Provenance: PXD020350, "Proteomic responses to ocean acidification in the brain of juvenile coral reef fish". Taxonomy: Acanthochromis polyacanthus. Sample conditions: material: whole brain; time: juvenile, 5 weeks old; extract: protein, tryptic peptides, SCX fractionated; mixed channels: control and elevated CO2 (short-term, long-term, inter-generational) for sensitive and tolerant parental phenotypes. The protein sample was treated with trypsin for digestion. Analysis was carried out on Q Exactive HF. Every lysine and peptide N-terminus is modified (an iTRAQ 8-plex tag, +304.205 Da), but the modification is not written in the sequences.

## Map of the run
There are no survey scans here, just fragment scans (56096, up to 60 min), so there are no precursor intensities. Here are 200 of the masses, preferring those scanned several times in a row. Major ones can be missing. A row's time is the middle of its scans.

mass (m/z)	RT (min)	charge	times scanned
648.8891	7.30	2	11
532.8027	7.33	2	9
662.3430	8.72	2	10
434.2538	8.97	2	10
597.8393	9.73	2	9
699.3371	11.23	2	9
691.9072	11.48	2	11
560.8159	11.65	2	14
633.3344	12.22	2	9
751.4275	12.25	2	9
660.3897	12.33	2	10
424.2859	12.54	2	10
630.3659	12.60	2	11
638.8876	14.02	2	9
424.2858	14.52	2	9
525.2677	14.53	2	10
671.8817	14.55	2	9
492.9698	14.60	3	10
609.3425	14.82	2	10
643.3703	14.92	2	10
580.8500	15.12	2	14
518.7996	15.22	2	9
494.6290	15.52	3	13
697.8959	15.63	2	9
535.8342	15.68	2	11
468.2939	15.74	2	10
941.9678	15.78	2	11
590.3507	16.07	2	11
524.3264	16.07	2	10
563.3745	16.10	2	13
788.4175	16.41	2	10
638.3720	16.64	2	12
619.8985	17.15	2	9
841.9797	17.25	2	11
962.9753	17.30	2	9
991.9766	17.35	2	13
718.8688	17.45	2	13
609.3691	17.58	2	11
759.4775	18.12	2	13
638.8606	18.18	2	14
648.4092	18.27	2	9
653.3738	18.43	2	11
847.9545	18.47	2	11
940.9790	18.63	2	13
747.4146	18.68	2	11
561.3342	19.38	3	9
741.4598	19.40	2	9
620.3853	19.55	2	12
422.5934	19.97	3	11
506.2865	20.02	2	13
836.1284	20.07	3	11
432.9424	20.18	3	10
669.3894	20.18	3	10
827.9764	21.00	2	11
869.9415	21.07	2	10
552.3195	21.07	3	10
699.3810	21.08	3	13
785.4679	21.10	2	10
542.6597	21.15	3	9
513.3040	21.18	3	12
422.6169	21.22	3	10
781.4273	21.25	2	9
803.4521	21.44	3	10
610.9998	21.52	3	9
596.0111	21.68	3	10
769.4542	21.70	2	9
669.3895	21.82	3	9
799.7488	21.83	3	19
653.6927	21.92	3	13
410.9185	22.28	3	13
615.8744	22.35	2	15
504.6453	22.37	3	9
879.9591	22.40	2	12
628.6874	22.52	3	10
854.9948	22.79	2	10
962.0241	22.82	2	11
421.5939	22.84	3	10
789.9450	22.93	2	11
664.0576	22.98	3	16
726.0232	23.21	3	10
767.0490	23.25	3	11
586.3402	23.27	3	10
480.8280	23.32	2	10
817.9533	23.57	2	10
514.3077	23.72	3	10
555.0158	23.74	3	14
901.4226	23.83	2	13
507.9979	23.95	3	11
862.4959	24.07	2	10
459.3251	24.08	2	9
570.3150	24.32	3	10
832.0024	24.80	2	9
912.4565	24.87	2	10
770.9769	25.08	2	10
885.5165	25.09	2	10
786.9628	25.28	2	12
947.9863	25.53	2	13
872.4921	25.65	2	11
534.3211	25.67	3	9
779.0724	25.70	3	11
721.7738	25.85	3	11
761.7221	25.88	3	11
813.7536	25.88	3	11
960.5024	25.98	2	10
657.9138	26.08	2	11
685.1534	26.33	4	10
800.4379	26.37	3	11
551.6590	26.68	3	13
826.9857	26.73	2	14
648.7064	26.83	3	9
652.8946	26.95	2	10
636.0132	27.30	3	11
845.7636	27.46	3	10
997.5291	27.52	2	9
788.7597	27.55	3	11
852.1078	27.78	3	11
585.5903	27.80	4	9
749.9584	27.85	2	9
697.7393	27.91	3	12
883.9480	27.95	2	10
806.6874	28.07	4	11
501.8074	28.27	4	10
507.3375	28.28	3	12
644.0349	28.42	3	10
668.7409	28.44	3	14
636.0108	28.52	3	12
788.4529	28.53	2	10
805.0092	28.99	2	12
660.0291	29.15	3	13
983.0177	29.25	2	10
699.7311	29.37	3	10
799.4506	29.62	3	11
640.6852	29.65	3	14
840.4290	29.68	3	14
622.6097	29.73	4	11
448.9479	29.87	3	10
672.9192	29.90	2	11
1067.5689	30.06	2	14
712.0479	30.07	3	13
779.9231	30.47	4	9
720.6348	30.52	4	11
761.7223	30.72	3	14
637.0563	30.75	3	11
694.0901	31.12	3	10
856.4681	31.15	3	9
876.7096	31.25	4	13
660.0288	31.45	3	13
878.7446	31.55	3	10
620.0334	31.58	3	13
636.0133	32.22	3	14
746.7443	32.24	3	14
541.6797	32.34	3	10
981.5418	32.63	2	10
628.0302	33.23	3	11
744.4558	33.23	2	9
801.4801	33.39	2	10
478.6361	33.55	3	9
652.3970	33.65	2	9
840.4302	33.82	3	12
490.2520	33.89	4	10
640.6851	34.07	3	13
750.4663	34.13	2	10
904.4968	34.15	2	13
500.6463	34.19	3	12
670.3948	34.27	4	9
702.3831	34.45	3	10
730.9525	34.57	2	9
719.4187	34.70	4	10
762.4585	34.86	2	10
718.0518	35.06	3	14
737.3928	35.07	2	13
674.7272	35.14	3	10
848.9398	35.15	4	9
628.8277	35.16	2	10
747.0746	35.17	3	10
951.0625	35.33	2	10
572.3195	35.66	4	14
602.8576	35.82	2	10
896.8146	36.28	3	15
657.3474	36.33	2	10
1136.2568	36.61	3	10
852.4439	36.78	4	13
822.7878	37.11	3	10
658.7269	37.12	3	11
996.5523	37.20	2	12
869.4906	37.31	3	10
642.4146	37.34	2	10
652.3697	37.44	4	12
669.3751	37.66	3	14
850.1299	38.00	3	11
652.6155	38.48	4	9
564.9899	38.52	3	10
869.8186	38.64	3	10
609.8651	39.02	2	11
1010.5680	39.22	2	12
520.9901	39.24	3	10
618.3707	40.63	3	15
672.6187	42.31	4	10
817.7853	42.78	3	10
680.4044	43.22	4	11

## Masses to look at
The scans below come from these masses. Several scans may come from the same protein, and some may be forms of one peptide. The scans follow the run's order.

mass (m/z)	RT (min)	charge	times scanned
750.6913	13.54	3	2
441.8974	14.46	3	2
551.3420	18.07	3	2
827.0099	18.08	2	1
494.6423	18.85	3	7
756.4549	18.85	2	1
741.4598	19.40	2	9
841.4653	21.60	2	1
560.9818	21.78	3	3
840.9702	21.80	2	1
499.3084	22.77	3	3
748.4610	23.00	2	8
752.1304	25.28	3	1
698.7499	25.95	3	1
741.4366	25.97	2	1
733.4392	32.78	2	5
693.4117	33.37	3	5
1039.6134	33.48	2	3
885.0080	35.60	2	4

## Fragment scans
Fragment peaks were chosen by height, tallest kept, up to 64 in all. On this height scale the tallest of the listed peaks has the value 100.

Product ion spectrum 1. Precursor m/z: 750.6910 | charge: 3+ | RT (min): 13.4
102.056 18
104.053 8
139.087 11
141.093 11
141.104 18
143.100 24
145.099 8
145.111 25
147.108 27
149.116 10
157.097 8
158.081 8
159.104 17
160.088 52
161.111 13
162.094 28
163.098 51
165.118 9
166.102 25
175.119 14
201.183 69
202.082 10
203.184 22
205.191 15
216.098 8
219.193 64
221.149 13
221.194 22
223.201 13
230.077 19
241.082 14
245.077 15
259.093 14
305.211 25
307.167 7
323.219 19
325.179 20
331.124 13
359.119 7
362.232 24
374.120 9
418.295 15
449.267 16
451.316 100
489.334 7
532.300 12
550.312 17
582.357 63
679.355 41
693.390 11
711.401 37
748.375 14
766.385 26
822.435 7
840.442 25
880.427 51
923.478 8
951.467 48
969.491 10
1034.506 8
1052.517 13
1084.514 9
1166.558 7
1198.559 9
Fragment assignments:
immonium E	102.056
immonium M	104.053
int. SN	202.082
int. TN	216.098
int. ND	230.077
int. EE-H2O	241.082
int. DE	245.077
int. EE	259.093
cleaved tag	305.211
int. ESN	331.124
int. NDE	359.119
b1	362.232
int. DEE	374.120
b2	449.267
y1	451.316
b3-H2O	532.300
b3	550.312
y2	582.357
b4	679.355
y3-H2O	693.390
y3	711.401
b5-H2O	748.375
b5	766.385
y4-H2O	822.435
y4	840.442
b6	880.427
a7	923.478
b7	951.467
y5	969.491
b8-H2O	1034.506
b8	1052.517
y6	1084.514
b9	1166.558
y7	1198.559
Interpretation: GSTESNATNDEEEMK 99%

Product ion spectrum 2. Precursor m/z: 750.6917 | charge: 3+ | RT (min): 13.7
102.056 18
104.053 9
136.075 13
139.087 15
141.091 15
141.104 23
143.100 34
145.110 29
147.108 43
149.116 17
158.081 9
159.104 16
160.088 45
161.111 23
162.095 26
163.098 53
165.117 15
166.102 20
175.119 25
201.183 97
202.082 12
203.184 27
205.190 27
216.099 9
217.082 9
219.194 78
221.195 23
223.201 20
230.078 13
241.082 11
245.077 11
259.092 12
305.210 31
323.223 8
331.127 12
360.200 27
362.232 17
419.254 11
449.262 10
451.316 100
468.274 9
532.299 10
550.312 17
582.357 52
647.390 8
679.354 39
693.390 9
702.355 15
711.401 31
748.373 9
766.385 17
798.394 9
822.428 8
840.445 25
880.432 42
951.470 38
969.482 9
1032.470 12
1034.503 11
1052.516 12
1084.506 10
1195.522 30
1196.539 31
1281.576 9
Same precursor as scan 1 and at about the same time. Shared peaks include scan 1's b7, b8, y1, y2, y3, y4, y5 and y6.
Fragment assignments:
immonium E	102.056
immonium M	104.053
cleaved tag	305.210
b1	362.232
b2	449.262
y1	451.316
b3-H2O	532.299
b3	550.312
y2	582.357
b4	679.354
y3-H2O	693.390
y3	711.401
b5-H2O	748.373
b5	766.385
y4-H2O	822.428
y4	840.445
b6	880.432
b7	951.470
y5	969.482
b8-H2O	1034.503
b8	1052.516
y6	1084.506
b10	1281.576
Interpretation: GSTESNATNDEEEMK 99%

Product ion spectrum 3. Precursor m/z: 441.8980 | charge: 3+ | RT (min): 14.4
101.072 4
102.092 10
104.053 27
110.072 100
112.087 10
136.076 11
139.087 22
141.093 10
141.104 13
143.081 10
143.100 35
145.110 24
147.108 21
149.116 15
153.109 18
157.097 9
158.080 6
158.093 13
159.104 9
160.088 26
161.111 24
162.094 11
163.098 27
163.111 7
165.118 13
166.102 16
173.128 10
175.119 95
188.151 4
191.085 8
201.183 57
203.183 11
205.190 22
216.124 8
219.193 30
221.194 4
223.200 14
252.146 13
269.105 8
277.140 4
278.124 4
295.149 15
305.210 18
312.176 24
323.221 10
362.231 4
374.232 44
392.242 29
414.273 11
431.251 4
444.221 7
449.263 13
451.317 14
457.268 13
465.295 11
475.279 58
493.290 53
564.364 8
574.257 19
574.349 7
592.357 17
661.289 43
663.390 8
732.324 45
Fragment assignments:
immonium M	104.053
immonium H	110.072
immonium R-NH3	112.087
y1-NH3	158.093
y1	175.119
int. MH	269.105
y2-NH3	295.149
cleaved tag	305.210
y2	312.176
b1	392.242
a2	465.295
b2-H2O	475.279
b2	493.290
a3	564.364
y4	574.257
b3-H2O	574.349
b3	592.357
y5	661.289
b4	663.390
y6	732.324
Interpretation: STVASMMHR 99%

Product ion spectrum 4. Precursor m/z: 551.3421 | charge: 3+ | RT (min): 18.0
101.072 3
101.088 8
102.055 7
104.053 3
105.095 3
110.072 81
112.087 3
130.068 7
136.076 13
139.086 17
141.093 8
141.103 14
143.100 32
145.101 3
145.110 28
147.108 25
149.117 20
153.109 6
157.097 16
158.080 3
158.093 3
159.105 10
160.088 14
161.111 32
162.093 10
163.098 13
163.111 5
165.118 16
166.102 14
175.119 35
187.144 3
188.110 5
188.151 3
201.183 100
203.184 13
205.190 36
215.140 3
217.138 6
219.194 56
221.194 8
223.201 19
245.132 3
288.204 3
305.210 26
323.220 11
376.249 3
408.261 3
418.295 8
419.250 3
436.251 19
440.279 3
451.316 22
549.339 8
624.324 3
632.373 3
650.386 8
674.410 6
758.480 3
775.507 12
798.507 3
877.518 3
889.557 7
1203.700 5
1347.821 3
Fragment assignments:
immonium M	104.053
immonium R-NH3	112.087
y1-NH3	158.093
y1	175.119
a1	408.261
b1	436.251
b2	549.339
b3-H2O	632.373
b3	650.386
y4-NH3	758.480
y4	775.507
b5	877.518
y5	889.557
Interpretation: MLTINPAKR 90%

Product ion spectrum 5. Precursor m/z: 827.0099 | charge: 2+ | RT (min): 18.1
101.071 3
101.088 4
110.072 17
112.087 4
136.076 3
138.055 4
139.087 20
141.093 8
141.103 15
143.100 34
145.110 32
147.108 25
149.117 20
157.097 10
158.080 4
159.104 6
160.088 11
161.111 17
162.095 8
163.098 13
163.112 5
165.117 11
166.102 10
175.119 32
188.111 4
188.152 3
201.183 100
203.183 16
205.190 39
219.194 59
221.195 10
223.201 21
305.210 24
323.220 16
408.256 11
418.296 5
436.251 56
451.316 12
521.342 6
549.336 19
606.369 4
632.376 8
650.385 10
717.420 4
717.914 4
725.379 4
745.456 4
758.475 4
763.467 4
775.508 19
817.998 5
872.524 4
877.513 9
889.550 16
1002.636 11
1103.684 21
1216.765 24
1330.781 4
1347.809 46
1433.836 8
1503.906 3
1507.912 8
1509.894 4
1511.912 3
Fragment assignments:
immonium R-NH3	112.087
y1	175.119
cleaved tag	305.210
a1	408.256
b1	436.251
a2	521.342
b2	549.336
b3-H2O	632.376
b3	650.385
b4-H2O	745.456
y4-NH3	758.475
b4	763.467
y4	775.508
p-NH3²⁺	817.998
y5-NH3	872.524
b5	877.513
y5	889.550
y6	1002.636
y7	1103.684
y8	1216.765
Interpretation: MLTINPAKR isolated at M+1 99%

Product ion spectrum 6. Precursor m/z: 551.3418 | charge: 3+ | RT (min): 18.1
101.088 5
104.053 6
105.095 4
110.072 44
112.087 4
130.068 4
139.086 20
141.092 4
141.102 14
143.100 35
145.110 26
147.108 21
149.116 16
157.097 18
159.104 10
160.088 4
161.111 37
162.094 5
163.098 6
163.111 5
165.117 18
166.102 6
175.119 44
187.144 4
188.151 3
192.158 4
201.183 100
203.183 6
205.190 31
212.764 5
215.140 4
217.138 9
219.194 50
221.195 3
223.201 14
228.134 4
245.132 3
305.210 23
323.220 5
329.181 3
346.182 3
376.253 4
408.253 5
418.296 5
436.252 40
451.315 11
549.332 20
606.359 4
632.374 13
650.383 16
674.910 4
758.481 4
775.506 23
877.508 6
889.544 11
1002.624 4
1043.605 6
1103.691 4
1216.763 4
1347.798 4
The same precursor as scan 4 and at about the same time. The peaks in common include that scan's b1, b2, b3, b5, y1, y4 and y5.
Fragment assignments:
immonium M	104.053
immonium R-NH3	112.087
y1	175.119
cleaved tag	305.210
int. TIN	329.181
a1	408.253
b1	436.252
b2	549.332
b3-H2O	632.374
b3	650.383
y4-NH3	758.481
y4	775.506
b5	877.508
y5	889.544
y6	1002.624
y7	1103.691
y8	1216.763
Interpretation: MLTINPAKR 99%

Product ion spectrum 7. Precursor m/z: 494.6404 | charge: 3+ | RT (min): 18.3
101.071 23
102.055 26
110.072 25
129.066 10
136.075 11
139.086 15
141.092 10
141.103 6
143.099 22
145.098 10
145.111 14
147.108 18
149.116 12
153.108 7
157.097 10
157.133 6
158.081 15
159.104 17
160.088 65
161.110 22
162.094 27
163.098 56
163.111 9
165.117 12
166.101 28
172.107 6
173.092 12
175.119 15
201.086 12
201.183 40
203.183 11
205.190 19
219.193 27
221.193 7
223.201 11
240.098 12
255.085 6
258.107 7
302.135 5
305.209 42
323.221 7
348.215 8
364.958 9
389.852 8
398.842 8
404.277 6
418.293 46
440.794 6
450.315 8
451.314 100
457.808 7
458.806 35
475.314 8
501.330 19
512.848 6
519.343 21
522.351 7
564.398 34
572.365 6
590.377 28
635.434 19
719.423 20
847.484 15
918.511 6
Fragment assignments:
immonium Q	101.071
immonium E	102.055
int. TAE	302.135
cleaved tag	305.209
b1	418.293
y1	451.314
b2-H2O	501.330
b2	519.343
y2	564.398
b3-H2O	572.365
b3	590.377
y3	635.434
b4	719.423
b5	847.484
b6	918.511
Interpretation: ITAEQALK 90%; or ITAQEALK 5%

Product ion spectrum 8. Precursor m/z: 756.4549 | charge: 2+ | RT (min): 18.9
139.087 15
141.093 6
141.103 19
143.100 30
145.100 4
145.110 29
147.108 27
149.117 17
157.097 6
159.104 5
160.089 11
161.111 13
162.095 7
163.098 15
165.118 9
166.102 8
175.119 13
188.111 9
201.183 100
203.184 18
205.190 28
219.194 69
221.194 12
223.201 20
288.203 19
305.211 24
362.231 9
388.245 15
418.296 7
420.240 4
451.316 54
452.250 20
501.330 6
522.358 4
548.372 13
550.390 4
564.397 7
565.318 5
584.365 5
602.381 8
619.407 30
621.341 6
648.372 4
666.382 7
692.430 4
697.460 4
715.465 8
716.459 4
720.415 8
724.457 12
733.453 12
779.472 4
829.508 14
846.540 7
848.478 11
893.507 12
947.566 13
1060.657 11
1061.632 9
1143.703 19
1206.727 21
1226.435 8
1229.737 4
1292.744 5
Fragment assignments:
cleaved tag	305.211
y1	451.316
b1	452.250
y2	522.358
y3-NH3	602.381
y3	619.407
b3-H2O	648.372
b3	666.382
b4-CH4SO	715.465
p-CH4SO²⁺	724.457
y4	733.453
b4	779.472
y5-NH3	829.508
y5	846.540
b5	893.507
y6	947.566
y7	1060.657
Interpretation: M(+15.99)LTINPAK 99%

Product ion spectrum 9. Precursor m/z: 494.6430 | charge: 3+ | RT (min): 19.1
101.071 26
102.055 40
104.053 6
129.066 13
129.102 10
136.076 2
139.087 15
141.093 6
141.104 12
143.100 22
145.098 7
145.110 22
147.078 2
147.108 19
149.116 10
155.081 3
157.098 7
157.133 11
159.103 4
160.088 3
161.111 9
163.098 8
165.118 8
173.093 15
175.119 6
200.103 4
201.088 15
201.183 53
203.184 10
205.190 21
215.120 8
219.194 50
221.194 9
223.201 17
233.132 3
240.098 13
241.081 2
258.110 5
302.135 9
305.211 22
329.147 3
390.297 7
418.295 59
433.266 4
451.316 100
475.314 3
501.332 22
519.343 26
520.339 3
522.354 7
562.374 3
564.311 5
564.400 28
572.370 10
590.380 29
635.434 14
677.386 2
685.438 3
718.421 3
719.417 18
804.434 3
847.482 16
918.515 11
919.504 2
The same precursor as scan 7. The peaks in common include scan 7's b2, b3, b4, b5, b6, y1, y2 and y3.
Fragment assignments:
immonium Q	101.071
immonium E	102.055
int. TAE	302.135
cleaved tag	305.211
int. AEQ	329.147
a1	390.297
b1	418.295
y1	451.316
b2-H2O	501.332
b2	519.343
y2	564.400
b3-H2O	572.370
b3	590.380
y3	635.434
b4	719.417
b5	847.482
b6	918.515
Interpretation: ITAEQALK 95%

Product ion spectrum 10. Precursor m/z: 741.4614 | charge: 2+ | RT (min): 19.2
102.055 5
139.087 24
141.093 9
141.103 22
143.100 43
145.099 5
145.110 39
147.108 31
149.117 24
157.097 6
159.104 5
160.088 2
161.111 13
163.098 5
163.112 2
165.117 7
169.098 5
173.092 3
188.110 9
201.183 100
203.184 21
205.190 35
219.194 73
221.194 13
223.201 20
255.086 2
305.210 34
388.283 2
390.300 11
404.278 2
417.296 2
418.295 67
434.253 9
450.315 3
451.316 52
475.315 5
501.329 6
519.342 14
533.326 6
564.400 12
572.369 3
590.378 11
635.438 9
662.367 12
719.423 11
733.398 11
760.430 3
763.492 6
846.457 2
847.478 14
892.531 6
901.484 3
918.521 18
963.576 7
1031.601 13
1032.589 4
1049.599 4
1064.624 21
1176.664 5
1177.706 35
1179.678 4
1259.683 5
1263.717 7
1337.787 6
The same neutral mass as scan 9, in a different charge state and at about the same time. The peaks in common include scan 9's b2, b3, b4, b5, b6, y1, y2 and y3.
Fragment assignments:
immonium E	102.055
cleaved tag	305.210
a1	390.300
b1	418.295
y1	451.316
b2-H2O	501.329
b2	519.342
y2	564.400
b3-H2O	572.369
b3	590.378
y3	635.438
b4	719.423
y4	763.492
b5	847.478
y5	892.531
b6-NH3	901.484
b6	918.521
y6	963.576
b7	1031.601
y7	1064.624
Interpretation: ITAEQALK 99%

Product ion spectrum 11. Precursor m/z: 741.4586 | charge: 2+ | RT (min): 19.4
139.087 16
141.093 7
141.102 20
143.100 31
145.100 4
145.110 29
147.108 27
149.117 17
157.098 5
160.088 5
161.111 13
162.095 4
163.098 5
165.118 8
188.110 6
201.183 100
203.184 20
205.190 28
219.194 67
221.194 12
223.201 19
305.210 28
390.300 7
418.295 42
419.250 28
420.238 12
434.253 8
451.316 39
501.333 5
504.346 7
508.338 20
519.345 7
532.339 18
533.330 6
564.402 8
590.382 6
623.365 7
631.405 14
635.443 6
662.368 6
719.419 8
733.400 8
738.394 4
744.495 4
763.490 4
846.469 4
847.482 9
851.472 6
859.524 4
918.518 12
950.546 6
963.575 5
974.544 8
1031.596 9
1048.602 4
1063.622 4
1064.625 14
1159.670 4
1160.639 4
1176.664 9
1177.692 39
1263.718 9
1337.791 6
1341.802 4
Same neutral mass as scan 7, in a different charge state. Recurring here: scan 7's b2, b3, b4, b5, b6, y1, y2 and y3.
Fragment assignments:
cleaved tag	305.210
a1	390.300
b1	418.295
y1	451.316
b2-H2O	501.333
b2	519.345
y2	564.402
b3	590.382
y3	635.443
b4	719.419
y4	763.490
b5	847.482
b6	918.518
y6	963.575
b7	1031.596
y7	1064.625
Interpretation: ITAEQALK 98%
Apparently also in the isolation window: NIVLDDGK (2+), giving y2 508.338, b2 532.339, y3 623.365, b3 631.405, y4 738.394, b4 744.495, y5 851.472, b5 859.524, y6 950.546, b6 974.544, y7 1063.622

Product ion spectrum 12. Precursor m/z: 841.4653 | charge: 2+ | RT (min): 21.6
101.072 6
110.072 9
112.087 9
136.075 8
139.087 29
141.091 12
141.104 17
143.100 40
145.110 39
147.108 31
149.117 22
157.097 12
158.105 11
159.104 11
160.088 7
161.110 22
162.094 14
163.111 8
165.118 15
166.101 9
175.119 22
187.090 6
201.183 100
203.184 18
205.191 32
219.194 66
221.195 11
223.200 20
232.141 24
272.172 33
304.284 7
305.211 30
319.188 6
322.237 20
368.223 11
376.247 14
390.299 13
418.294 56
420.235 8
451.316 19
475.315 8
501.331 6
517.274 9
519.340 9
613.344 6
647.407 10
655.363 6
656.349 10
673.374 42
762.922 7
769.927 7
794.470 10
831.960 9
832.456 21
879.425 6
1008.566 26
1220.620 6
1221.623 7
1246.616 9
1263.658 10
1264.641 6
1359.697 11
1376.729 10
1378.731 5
Fragment assignments:
immonium Q	101.072
immonium R-NH3	112.087
y1	175.119
y2	272.172
cleaved tag	305.211
a1	390.299
b1	418.294
b2-H2O	501.331
b2	519.340
b3	647.407
y6-H2O	655.363
y6-NH3	656.349
y6	673.374
b4	794.470
p-H2O²⁺	831.960
p-NH3²⁺	832.456
b6	1008.566
y11-NH3	1246.616
Interpretation: LTQFVDSTGRPR isolated at M+1 99%

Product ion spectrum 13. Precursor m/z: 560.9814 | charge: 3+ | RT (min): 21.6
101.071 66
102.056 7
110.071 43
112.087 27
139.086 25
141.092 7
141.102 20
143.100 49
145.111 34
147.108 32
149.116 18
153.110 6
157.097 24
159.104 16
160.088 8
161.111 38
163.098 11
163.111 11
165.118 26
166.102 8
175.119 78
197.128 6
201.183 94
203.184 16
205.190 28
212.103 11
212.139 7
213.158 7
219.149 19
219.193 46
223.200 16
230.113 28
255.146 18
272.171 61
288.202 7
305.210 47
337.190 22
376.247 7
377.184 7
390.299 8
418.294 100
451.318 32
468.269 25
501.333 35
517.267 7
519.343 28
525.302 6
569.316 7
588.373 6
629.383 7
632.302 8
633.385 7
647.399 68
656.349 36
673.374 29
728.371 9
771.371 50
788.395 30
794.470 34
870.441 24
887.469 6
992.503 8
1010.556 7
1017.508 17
Fragment assignments:
immonium Q	101.071
immonium R-NH3	112.087
y1	175.119
int. TQ-H2O	212.103
int. TQ	230.113
y2-NH3	255.146
y2	272.171
cleaved tag	305.210
y6²⁺	337.190
int. TQF	377.184
a1	390.299
b1	418.294
y4-NH3	468.269
b2-H2O	501.333
b2	519.343
y5-NH3	569.316
b3-H2O	629.383
b3	647.399
y6-NH3	656.349
y6	673.374
y7-NH3	771.371
y7	788.395
b4	794.470
y8-NH3	870.441
y8	887.469
y9-NH3	1017.508
Interpretation: LTQFVDSTGRPR 99%

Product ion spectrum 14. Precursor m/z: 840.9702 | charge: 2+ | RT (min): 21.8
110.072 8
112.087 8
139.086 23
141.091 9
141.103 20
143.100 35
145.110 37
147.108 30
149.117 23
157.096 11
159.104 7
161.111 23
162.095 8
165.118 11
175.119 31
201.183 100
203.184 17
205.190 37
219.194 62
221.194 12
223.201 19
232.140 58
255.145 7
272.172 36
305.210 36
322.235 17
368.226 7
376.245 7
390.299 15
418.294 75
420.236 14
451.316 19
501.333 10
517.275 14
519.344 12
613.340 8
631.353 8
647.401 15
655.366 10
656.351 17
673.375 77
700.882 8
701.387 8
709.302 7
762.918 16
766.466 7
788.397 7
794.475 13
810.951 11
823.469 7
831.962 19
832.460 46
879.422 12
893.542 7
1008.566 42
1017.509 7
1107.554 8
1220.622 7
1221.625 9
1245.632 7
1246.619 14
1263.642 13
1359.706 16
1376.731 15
The same neutral mass as scan 13, at another charge and at about the same time. The peaks in common include scan 13's b1, b2, b3, b4, y1, y2, y6 and y7.
Fragment assignments:
immonium R-NH3	112.087
y1	175.119
y2-NH3	255.145
y2	272.172
cleaved tag	305.210
a1	390.299
b1	418.294
b2-H2O	501.333
b2	519.344
b3	647.401
y6-H2O	655.366
y6-NH3	656.351
y6	673.375
y7	788.397
b4	794.475
p-H2O²⁺	831.962
p-NH3²⁺	832.460
b5	893.542
b6	1008.566
y9-NH3	1017.509
y11-H2O	1245.632
y11-NH3	1246.619
y11	1263.642
Interpretation: LTQFVDSTGRPR 99%

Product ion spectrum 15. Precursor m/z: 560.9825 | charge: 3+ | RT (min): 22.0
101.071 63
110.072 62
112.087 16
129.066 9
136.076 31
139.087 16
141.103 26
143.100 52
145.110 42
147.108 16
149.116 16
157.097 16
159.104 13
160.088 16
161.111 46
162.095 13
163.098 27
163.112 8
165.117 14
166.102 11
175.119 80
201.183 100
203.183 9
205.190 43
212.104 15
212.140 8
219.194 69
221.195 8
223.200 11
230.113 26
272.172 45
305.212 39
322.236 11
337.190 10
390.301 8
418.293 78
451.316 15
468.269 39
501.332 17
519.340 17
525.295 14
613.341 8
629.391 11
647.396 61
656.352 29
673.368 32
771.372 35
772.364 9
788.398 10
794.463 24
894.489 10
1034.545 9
The same neutral mass as scan 14, at another charge and at about the same time. The peaks in common include that scan's b1, b2, b3, b4, y1, y2, y6 and y7.
Fragment assignments:
immonium Q	101.071
immonium R-NH3	112.087
y1	175.119
y2	272.172
cleaved tag	305.212
y6²⁺	337.190
a1	390.301
b1	418.293
y4-NH3	468.269
b2-H2O	501.332
b2	519.340
b3-H2O	629.391
b3	647.396
y6-NH3	656.352
y6	673.368
y7-NH3	771.372
y7	788.398
b4	794.463
y9	1034.545
Interpretation: LTQFVDSTGRPR 99%

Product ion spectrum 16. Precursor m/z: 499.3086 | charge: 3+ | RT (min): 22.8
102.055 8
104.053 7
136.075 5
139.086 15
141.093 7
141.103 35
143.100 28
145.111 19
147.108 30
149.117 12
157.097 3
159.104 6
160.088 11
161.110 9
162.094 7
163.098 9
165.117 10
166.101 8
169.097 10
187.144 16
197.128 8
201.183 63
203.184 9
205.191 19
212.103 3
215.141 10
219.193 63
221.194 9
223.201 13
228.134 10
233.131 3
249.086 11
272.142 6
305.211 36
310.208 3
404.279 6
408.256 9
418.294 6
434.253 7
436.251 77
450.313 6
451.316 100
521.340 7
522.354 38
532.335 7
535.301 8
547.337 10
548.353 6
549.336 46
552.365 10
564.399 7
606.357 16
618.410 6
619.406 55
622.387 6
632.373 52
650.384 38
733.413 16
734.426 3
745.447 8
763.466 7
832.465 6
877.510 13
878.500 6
Compared with scan 8, this peptide measures about 15.99 Da lighter. The peaks in common include scan 8's y1, y2 and y3. Shifted by that mass: scan 8's b1 to 436.251, b3 to 650.384, b4 to 763.466, b5 to 877.510.
Fragment assignments:
immonium M	104.053
int. PA-CO	141.103
int. PA	169.097
int. NP	212.103
int. IN	228.134
cleaved tag	305.211
y3²⁺	310.208
a1	408.256
b1	436.251
y1	451.316
a2	521.340
y2	522.354
b2	549.336
y3	619.406
a3	622.387
b3-H2O	632.373
b3	650.384
b4	763.466
b5	877.510
Interpretation: MLTINPAK 99%

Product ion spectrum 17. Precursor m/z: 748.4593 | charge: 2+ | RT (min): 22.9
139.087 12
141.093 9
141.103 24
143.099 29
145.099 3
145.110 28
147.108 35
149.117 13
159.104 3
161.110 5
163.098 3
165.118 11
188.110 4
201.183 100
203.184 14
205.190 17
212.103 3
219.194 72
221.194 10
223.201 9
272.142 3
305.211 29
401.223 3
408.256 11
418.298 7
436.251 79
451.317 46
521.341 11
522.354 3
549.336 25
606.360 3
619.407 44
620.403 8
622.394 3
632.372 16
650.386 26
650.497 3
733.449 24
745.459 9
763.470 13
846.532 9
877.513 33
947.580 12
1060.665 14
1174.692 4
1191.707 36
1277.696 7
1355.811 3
Same neutral mass as scan 16, at another charge and at about the same time. The peaks in common include that scan's b1, b2, b3, b4, b5, y1, y2 and y3.
Fragment assignments:
int. NP	212.103
cleaved tag	305.211
a1	408.256
b1	436.251
y1	451.317
a2	521.341
y2	522.354
b2	549.336
y3	619.407
a3	622.394
b3-H2O	632.372
b3	650.386
y4	733.449
b4-H2O	745.459
b4	763.470
y5	846.532
b5	877.513
y6	947.580
y7	1060.665
Interpretation: MLTINPAK 99%

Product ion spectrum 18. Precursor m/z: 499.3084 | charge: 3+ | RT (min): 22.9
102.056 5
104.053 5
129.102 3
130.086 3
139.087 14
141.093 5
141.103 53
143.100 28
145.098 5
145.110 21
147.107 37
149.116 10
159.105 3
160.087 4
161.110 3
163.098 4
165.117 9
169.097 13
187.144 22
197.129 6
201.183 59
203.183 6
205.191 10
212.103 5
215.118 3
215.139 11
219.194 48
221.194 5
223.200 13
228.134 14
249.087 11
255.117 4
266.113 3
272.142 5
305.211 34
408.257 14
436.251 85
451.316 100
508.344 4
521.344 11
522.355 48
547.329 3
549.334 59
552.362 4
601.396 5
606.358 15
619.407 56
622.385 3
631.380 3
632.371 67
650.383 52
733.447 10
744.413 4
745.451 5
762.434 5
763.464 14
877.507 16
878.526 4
The same precursor as scan 16 and at about the same time. The peaks in common include that scan's b1, b2, b3, b4, b5, y1, y2 and y3.
Fragment assignments:
immonium M	104.053
int. PA-CO	141.103
int. PA	169.097
int. LT-CO	187.144
int. LT-H2O	197.129
int. NP	212.103
int. LT	215.139
int. IN	228.134
cleaved tag	305.211
a1	408.257
b1	436.251
y1	451.316
a2	521.344
y2	522.355
b2	549.334
y3-H2O	601.396
y3	619.407
a3	622.385
b3-H2O	632.371
b3	650.383
y4	733.447
b4-H2O	745.451
b4	763.464
b5	877.507
Interpretation: MLTINPAK 99%

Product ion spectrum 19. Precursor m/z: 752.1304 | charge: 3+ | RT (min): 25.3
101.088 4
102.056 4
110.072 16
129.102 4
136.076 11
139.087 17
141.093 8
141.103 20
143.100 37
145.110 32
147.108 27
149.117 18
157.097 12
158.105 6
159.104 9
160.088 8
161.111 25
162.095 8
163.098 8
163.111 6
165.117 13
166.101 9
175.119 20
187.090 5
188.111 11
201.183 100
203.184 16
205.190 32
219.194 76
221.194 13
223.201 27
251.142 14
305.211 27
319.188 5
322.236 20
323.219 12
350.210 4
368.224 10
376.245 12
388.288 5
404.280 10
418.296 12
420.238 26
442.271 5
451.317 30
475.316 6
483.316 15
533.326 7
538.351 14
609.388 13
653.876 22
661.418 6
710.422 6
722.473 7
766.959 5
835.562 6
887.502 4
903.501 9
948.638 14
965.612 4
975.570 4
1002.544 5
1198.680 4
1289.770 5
Fragment assignments:
immonium E	102.056
cleaved tag	305.211
b1	420.238
y1	451.317
b3²⁺	483.316
b2	533.326
y2	538.351
y3	609.388
b6²⁺	653.876
b7²⁺	710.422
y4	722.473
b8²⁺	766.959
y5	835.562
y6	948.638
b3	965.612
y9	1289.770
Interpretation: DLKPEN(+0.98)LLLASK 95%

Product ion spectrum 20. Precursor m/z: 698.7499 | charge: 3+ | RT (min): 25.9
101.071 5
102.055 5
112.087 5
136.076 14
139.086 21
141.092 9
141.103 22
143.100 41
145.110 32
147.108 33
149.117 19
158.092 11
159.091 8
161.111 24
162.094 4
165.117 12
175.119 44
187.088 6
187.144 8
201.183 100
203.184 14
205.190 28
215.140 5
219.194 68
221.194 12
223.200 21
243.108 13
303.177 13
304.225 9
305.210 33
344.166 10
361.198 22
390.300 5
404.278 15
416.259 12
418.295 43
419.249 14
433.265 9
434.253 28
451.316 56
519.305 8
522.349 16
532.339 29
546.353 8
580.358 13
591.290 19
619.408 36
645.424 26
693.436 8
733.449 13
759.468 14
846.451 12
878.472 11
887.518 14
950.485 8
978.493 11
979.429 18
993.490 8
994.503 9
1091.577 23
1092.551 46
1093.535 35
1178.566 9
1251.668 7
Relative to scan 8, this peptide measures about 582.33 Da heavier. Recurring here: that scan's y1, y2, y3 and y4.
Fragment assignments:
immonium Q	101.071
cleaved tag	305.210
b1	419.249
y1	451.316
y2	522.349
b2	532.339
y3	619.408
b3	645.424
y4	733.449
b4	759.468
b5	887.518
Interpretation: NLINQM(+15.99)LTINPAK 90%

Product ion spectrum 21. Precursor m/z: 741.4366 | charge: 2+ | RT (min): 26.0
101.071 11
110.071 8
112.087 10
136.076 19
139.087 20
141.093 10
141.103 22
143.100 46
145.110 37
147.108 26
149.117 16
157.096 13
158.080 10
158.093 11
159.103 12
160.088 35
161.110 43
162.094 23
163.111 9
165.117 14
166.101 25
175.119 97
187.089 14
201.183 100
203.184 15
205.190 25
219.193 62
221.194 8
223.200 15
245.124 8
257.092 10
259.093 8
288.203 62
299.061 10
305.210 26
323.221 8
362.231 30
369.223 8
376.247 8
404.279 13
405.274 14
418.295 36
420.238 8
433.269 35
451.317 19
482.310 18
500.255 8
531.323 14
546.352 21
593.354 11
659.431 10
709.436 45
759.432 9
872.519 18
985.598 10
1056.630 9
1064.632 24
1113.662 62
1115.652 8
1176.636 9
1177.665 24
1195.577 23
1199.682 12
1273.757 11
Fragment assignments:
immonium R-NH3	112.087
y1-NH3	158.093
y1	175.119
y2-NH3	245.124
cleaved tag	305.210
b1	362.231
a2	405.274
b2	433.269
b3	546.352
b4	659.431
p-CH4SO²⁺	709.436
y7-CH4SO	759.432
y8-CH4SO	872.519
y9-CH4SO	985.598
y10-CH4SO	1056.630
Interpretation: GAILTTM(+15.99)LVSR 99%

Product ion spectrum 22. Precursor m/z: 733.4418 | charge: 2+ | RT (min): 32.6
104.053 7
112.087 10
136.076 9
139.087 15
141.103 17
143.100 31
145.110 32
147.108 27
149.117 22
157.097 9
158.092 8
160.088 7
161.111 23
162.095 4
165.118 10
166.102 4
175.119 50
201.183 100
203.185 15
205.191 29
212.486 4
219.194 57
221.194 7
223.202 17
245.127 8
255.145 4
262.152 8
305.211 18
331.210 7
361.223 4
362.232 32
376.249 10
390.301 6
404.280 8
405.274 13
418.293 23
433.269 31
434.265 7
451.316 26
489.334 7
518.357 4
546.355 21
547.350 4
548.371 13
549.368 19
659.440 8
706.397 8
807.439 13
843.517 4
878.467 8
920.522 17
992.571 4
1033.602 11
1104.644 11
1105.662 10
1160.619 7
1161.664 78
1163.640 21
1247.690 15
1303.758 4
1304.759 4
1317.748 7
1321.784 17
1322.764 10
Against scan 21, the neutral mass is about 15.99 Da lighter. Shared peaks include that scan's b1, b2, b3, b4 and y1.
Fragment assignments:
immonium M	104.053
immonium R-NH3	112.087
y1-NH3	158.092
y1	175.119
y2-NH3	245.127
y2	262.152
cleaved tag	305.211
y3	361.223
b1	362.232
a2	405.274
b2	433.269
a3	518.357
b3	546.355
b4	659.440
y6	706.397
y7	807.439
b6-H2O	843.517
y8	920.522
b7	992.571
y9	1033.602
y10	1104.644
b8	1105.662
Interpretation: GAILTTMLVSR 99%

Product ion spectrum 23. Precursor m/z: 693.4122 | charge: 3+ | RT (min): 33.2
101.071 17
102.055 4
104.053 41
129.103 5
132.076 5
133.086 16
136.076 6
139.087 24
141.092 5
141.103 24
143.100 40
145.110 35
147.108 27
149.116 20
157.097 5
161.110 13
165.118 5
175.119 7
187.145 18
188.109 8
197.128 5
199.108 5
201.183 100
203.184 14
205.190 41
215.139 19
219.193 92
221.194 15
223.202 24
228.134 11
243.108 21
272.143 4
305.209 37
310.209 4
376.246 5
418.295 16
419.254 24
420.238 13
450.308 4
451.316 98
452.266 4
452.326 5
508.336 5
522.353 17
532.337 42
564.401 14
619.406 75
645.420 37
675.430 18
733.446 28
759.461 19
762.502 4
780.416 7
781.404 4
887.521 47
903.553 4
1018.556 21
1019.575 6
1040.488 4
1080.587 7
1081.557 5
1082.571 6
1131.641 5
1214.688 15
Relative to scan 20, the neutral mass is about 16.01 Da lighter. Shared peaks include that scan's b2, b3, b4, b5, y1, y2, y3 and y4.
Fragment assignments:
immonium Q	101.071
immonium M	104.053
cleaved tag	305.209
y3²⁺	310.209
b1	419.254
y1	451.316
y2	522.353
b2	532.337
y3	619.406
b3	645.420
y4	733.446
b4	759.461
b5	887.521
b6	1018.556
b7	1131.641
b8-H2O	1214.688
Interpretation: NLINQMLTINPAK 99%

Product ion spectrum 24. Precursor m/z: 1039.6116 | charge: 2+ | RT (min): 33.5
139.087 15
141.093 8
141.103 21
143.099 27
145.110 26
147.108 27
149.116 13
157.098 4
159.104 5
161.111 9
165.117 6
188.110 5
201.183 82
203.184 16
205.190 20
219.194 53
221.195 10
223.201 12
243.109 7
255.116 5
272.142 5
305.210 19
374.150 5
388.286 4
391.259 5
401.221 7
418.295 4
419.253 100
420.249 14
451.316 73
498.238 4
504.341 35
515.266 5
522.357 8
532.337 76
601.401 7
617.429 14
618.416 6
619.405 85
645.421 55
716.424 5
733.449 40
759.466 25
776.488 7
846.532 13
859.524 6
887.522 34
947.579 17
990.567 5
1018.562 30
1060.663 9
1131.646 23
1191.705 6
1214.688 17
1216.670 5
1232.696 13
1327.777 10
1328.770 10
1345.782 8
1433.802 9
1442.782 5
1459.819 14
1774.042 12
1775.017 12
The same neutral mass as scan 23, at another charge and at about the same time. Shared peaks include scan 23's b4, b5, b6, b7, y1, y2, y3 and y4.
Fragment assignments:
int. NQ	243.109
cleaved tag	305.210
int. NQM	374.150
a1	391.259
b1	419.253
y1	451.316
a2	504.341
y2	522.357
b2	532.337
a3	617.429
y3	619.405
b3	645.421
y4-NH3	716.424
y4	733.449
b4	759.466
y5	846.532
a5	859.524
b5	887.522
y6	947.579
a6	990.567
b6	1018.562
y7	1060.663
b7	1131.646
y8	1191.705
b8-H2O	1214.688
b8	1232.696
b9-H2O	1327.777
b9-H2O iso1	1328.770
b9	1345.782
y10	1433.802
b10-NH3	1442.782
b10	1459.819
Interpretation: NLINQMLTINPAK 99%

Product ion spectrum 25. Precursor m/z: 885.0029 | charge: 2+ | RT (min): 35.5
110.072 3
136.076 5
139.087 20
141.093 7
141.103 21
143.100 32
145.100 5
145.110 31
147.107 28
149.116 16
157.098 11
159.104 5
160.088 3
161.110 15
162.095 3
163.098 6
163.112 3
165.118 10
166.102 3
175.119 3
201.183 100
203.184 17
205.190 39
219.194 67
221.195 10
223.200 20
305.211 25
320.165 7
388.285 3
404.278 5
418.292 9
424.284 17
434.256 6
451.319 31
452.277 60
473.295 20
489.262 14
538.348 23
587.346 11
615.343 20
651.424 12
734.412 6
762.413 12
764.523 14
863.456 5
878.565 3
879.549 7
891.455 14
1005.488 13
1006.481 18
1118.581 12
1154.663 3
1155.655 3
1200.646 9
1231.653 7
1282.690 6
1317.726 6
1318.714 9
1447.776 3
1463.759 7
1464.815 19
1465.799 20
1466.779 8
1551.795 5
Fragment assignments:
immonium Y	136.076
cleaved tag	305.211
a1	424.284
y1	451.319
b1	452.277
y2	538.348
a2	587.346
b2	615.343
y3	651.424
a3	734.412
b3	762.413
y4	764.523
a4	863.456
y5	878.565
b4	891.455
b5	1005.488
b6	1118.581
y7	1154.663
b7	1231.653
y8	1317.726
b8	1318.714
Interpretation: FYFENLLSK 99%

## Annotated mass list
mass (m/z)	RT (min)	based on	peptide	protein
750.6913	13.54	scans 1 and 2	GSTESNATNDEEEMK	calcium/calmodulin-dependent protein kinase (A0A3Q1GVM2)
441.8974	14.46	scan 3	STVASMMHR	calcium/calmodulin-dependent protein kinase (A0A3Q1GVM2)
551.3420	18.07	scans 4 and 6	MLTINPAKR	calcium/calmodulin-dependent protein kinase (A0A3Q1GVM2)
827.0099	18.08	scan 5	MLTINPAKR isolated at M+1	calcium/calmodulin-dependent protein kinase (A0A3Q1GVM2)
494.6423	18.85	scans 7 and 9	ITAEQALK	calcium/calmodulin-dependent protein kinase (A0A3Q1GVM2)
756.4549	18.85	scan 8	M(+15.99)LTINPAK	calcium/calmodulin-dependent protein kinase (A0A3Q1GVM2)
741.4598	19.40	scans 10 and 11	ITAEQALK	calcium/calmodulin-dependent protein kinase (A0A3Q1GVM2)
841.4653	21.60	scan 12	LTQFVDSTGRPR isolated at M+1	calcium/calmodulin-dependent protein kinase (A0A3Q1GVM2)
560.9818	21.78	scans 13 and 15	LTQFVDSTGRPR	calcium/calmodulin-dependent protein kinase (A0A3Q1GVM2)
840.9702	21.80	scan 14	LTQFVDSTGRPR	calcium/calmodulin-dependent protein kinase (A0A3Q1GVM2)
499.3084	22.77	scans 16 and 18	MLTINPAK	calcium/calmodulin-dependent protein kinase (A0A3Q1GVM2)
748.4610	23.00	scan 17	MLTINPAK	calcium/calmodulin-dependent protein kinase (A0A3Q1GVM2)
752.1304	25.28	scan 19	DLKPEN(+0.98)LLLASK	calcium/calmodulin-dependent protein kinase (A0A3Q1GVM2)
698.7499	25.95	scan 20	NLINQM(+15.99)LTINPAK	calcium/calmodulin-dependent protein kinase (A0A3Q1GVM2)
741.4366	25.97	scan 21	GAILTTM(+15.99)LVSR	calcium/calmodulin-dependent protein kinase (A0A3Q1GVM2)
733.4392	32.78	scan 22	GAILTTMLVSR	calcium/calmodulin-dependent protein kinase (A0A3Q1GVM2)
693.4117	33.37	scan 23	NLINQMLTINPAK	calcium/calmodulin-dependent protein kinase (A0A3Q1GVM2)
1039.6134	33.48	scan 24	NLINQMLTINPAK	calcium/calmodulin-dependent protein kinase (A0A3Q1GVM2)
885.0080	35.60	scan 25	FYFENLLSK	calcium/calmodulin-dependent protein kinase (A0A3Q1GVM2)

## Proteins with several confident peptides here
- Scans 1, 2, 3, 4, 5, 6, 7, 8, 9, 10, 11, 12, 13, 14, 15, 16, 17, 18, 19, 20, 21, 22, 23, 24 and 25: 10 peptides of calcium/calmodulin-dependent protein kinase (A0A3Q1GVM2). These scans cover residues 136-147, 247-268, 276-284, 302-312, 394-408, 488-496 and 525-536 of its 569 residues.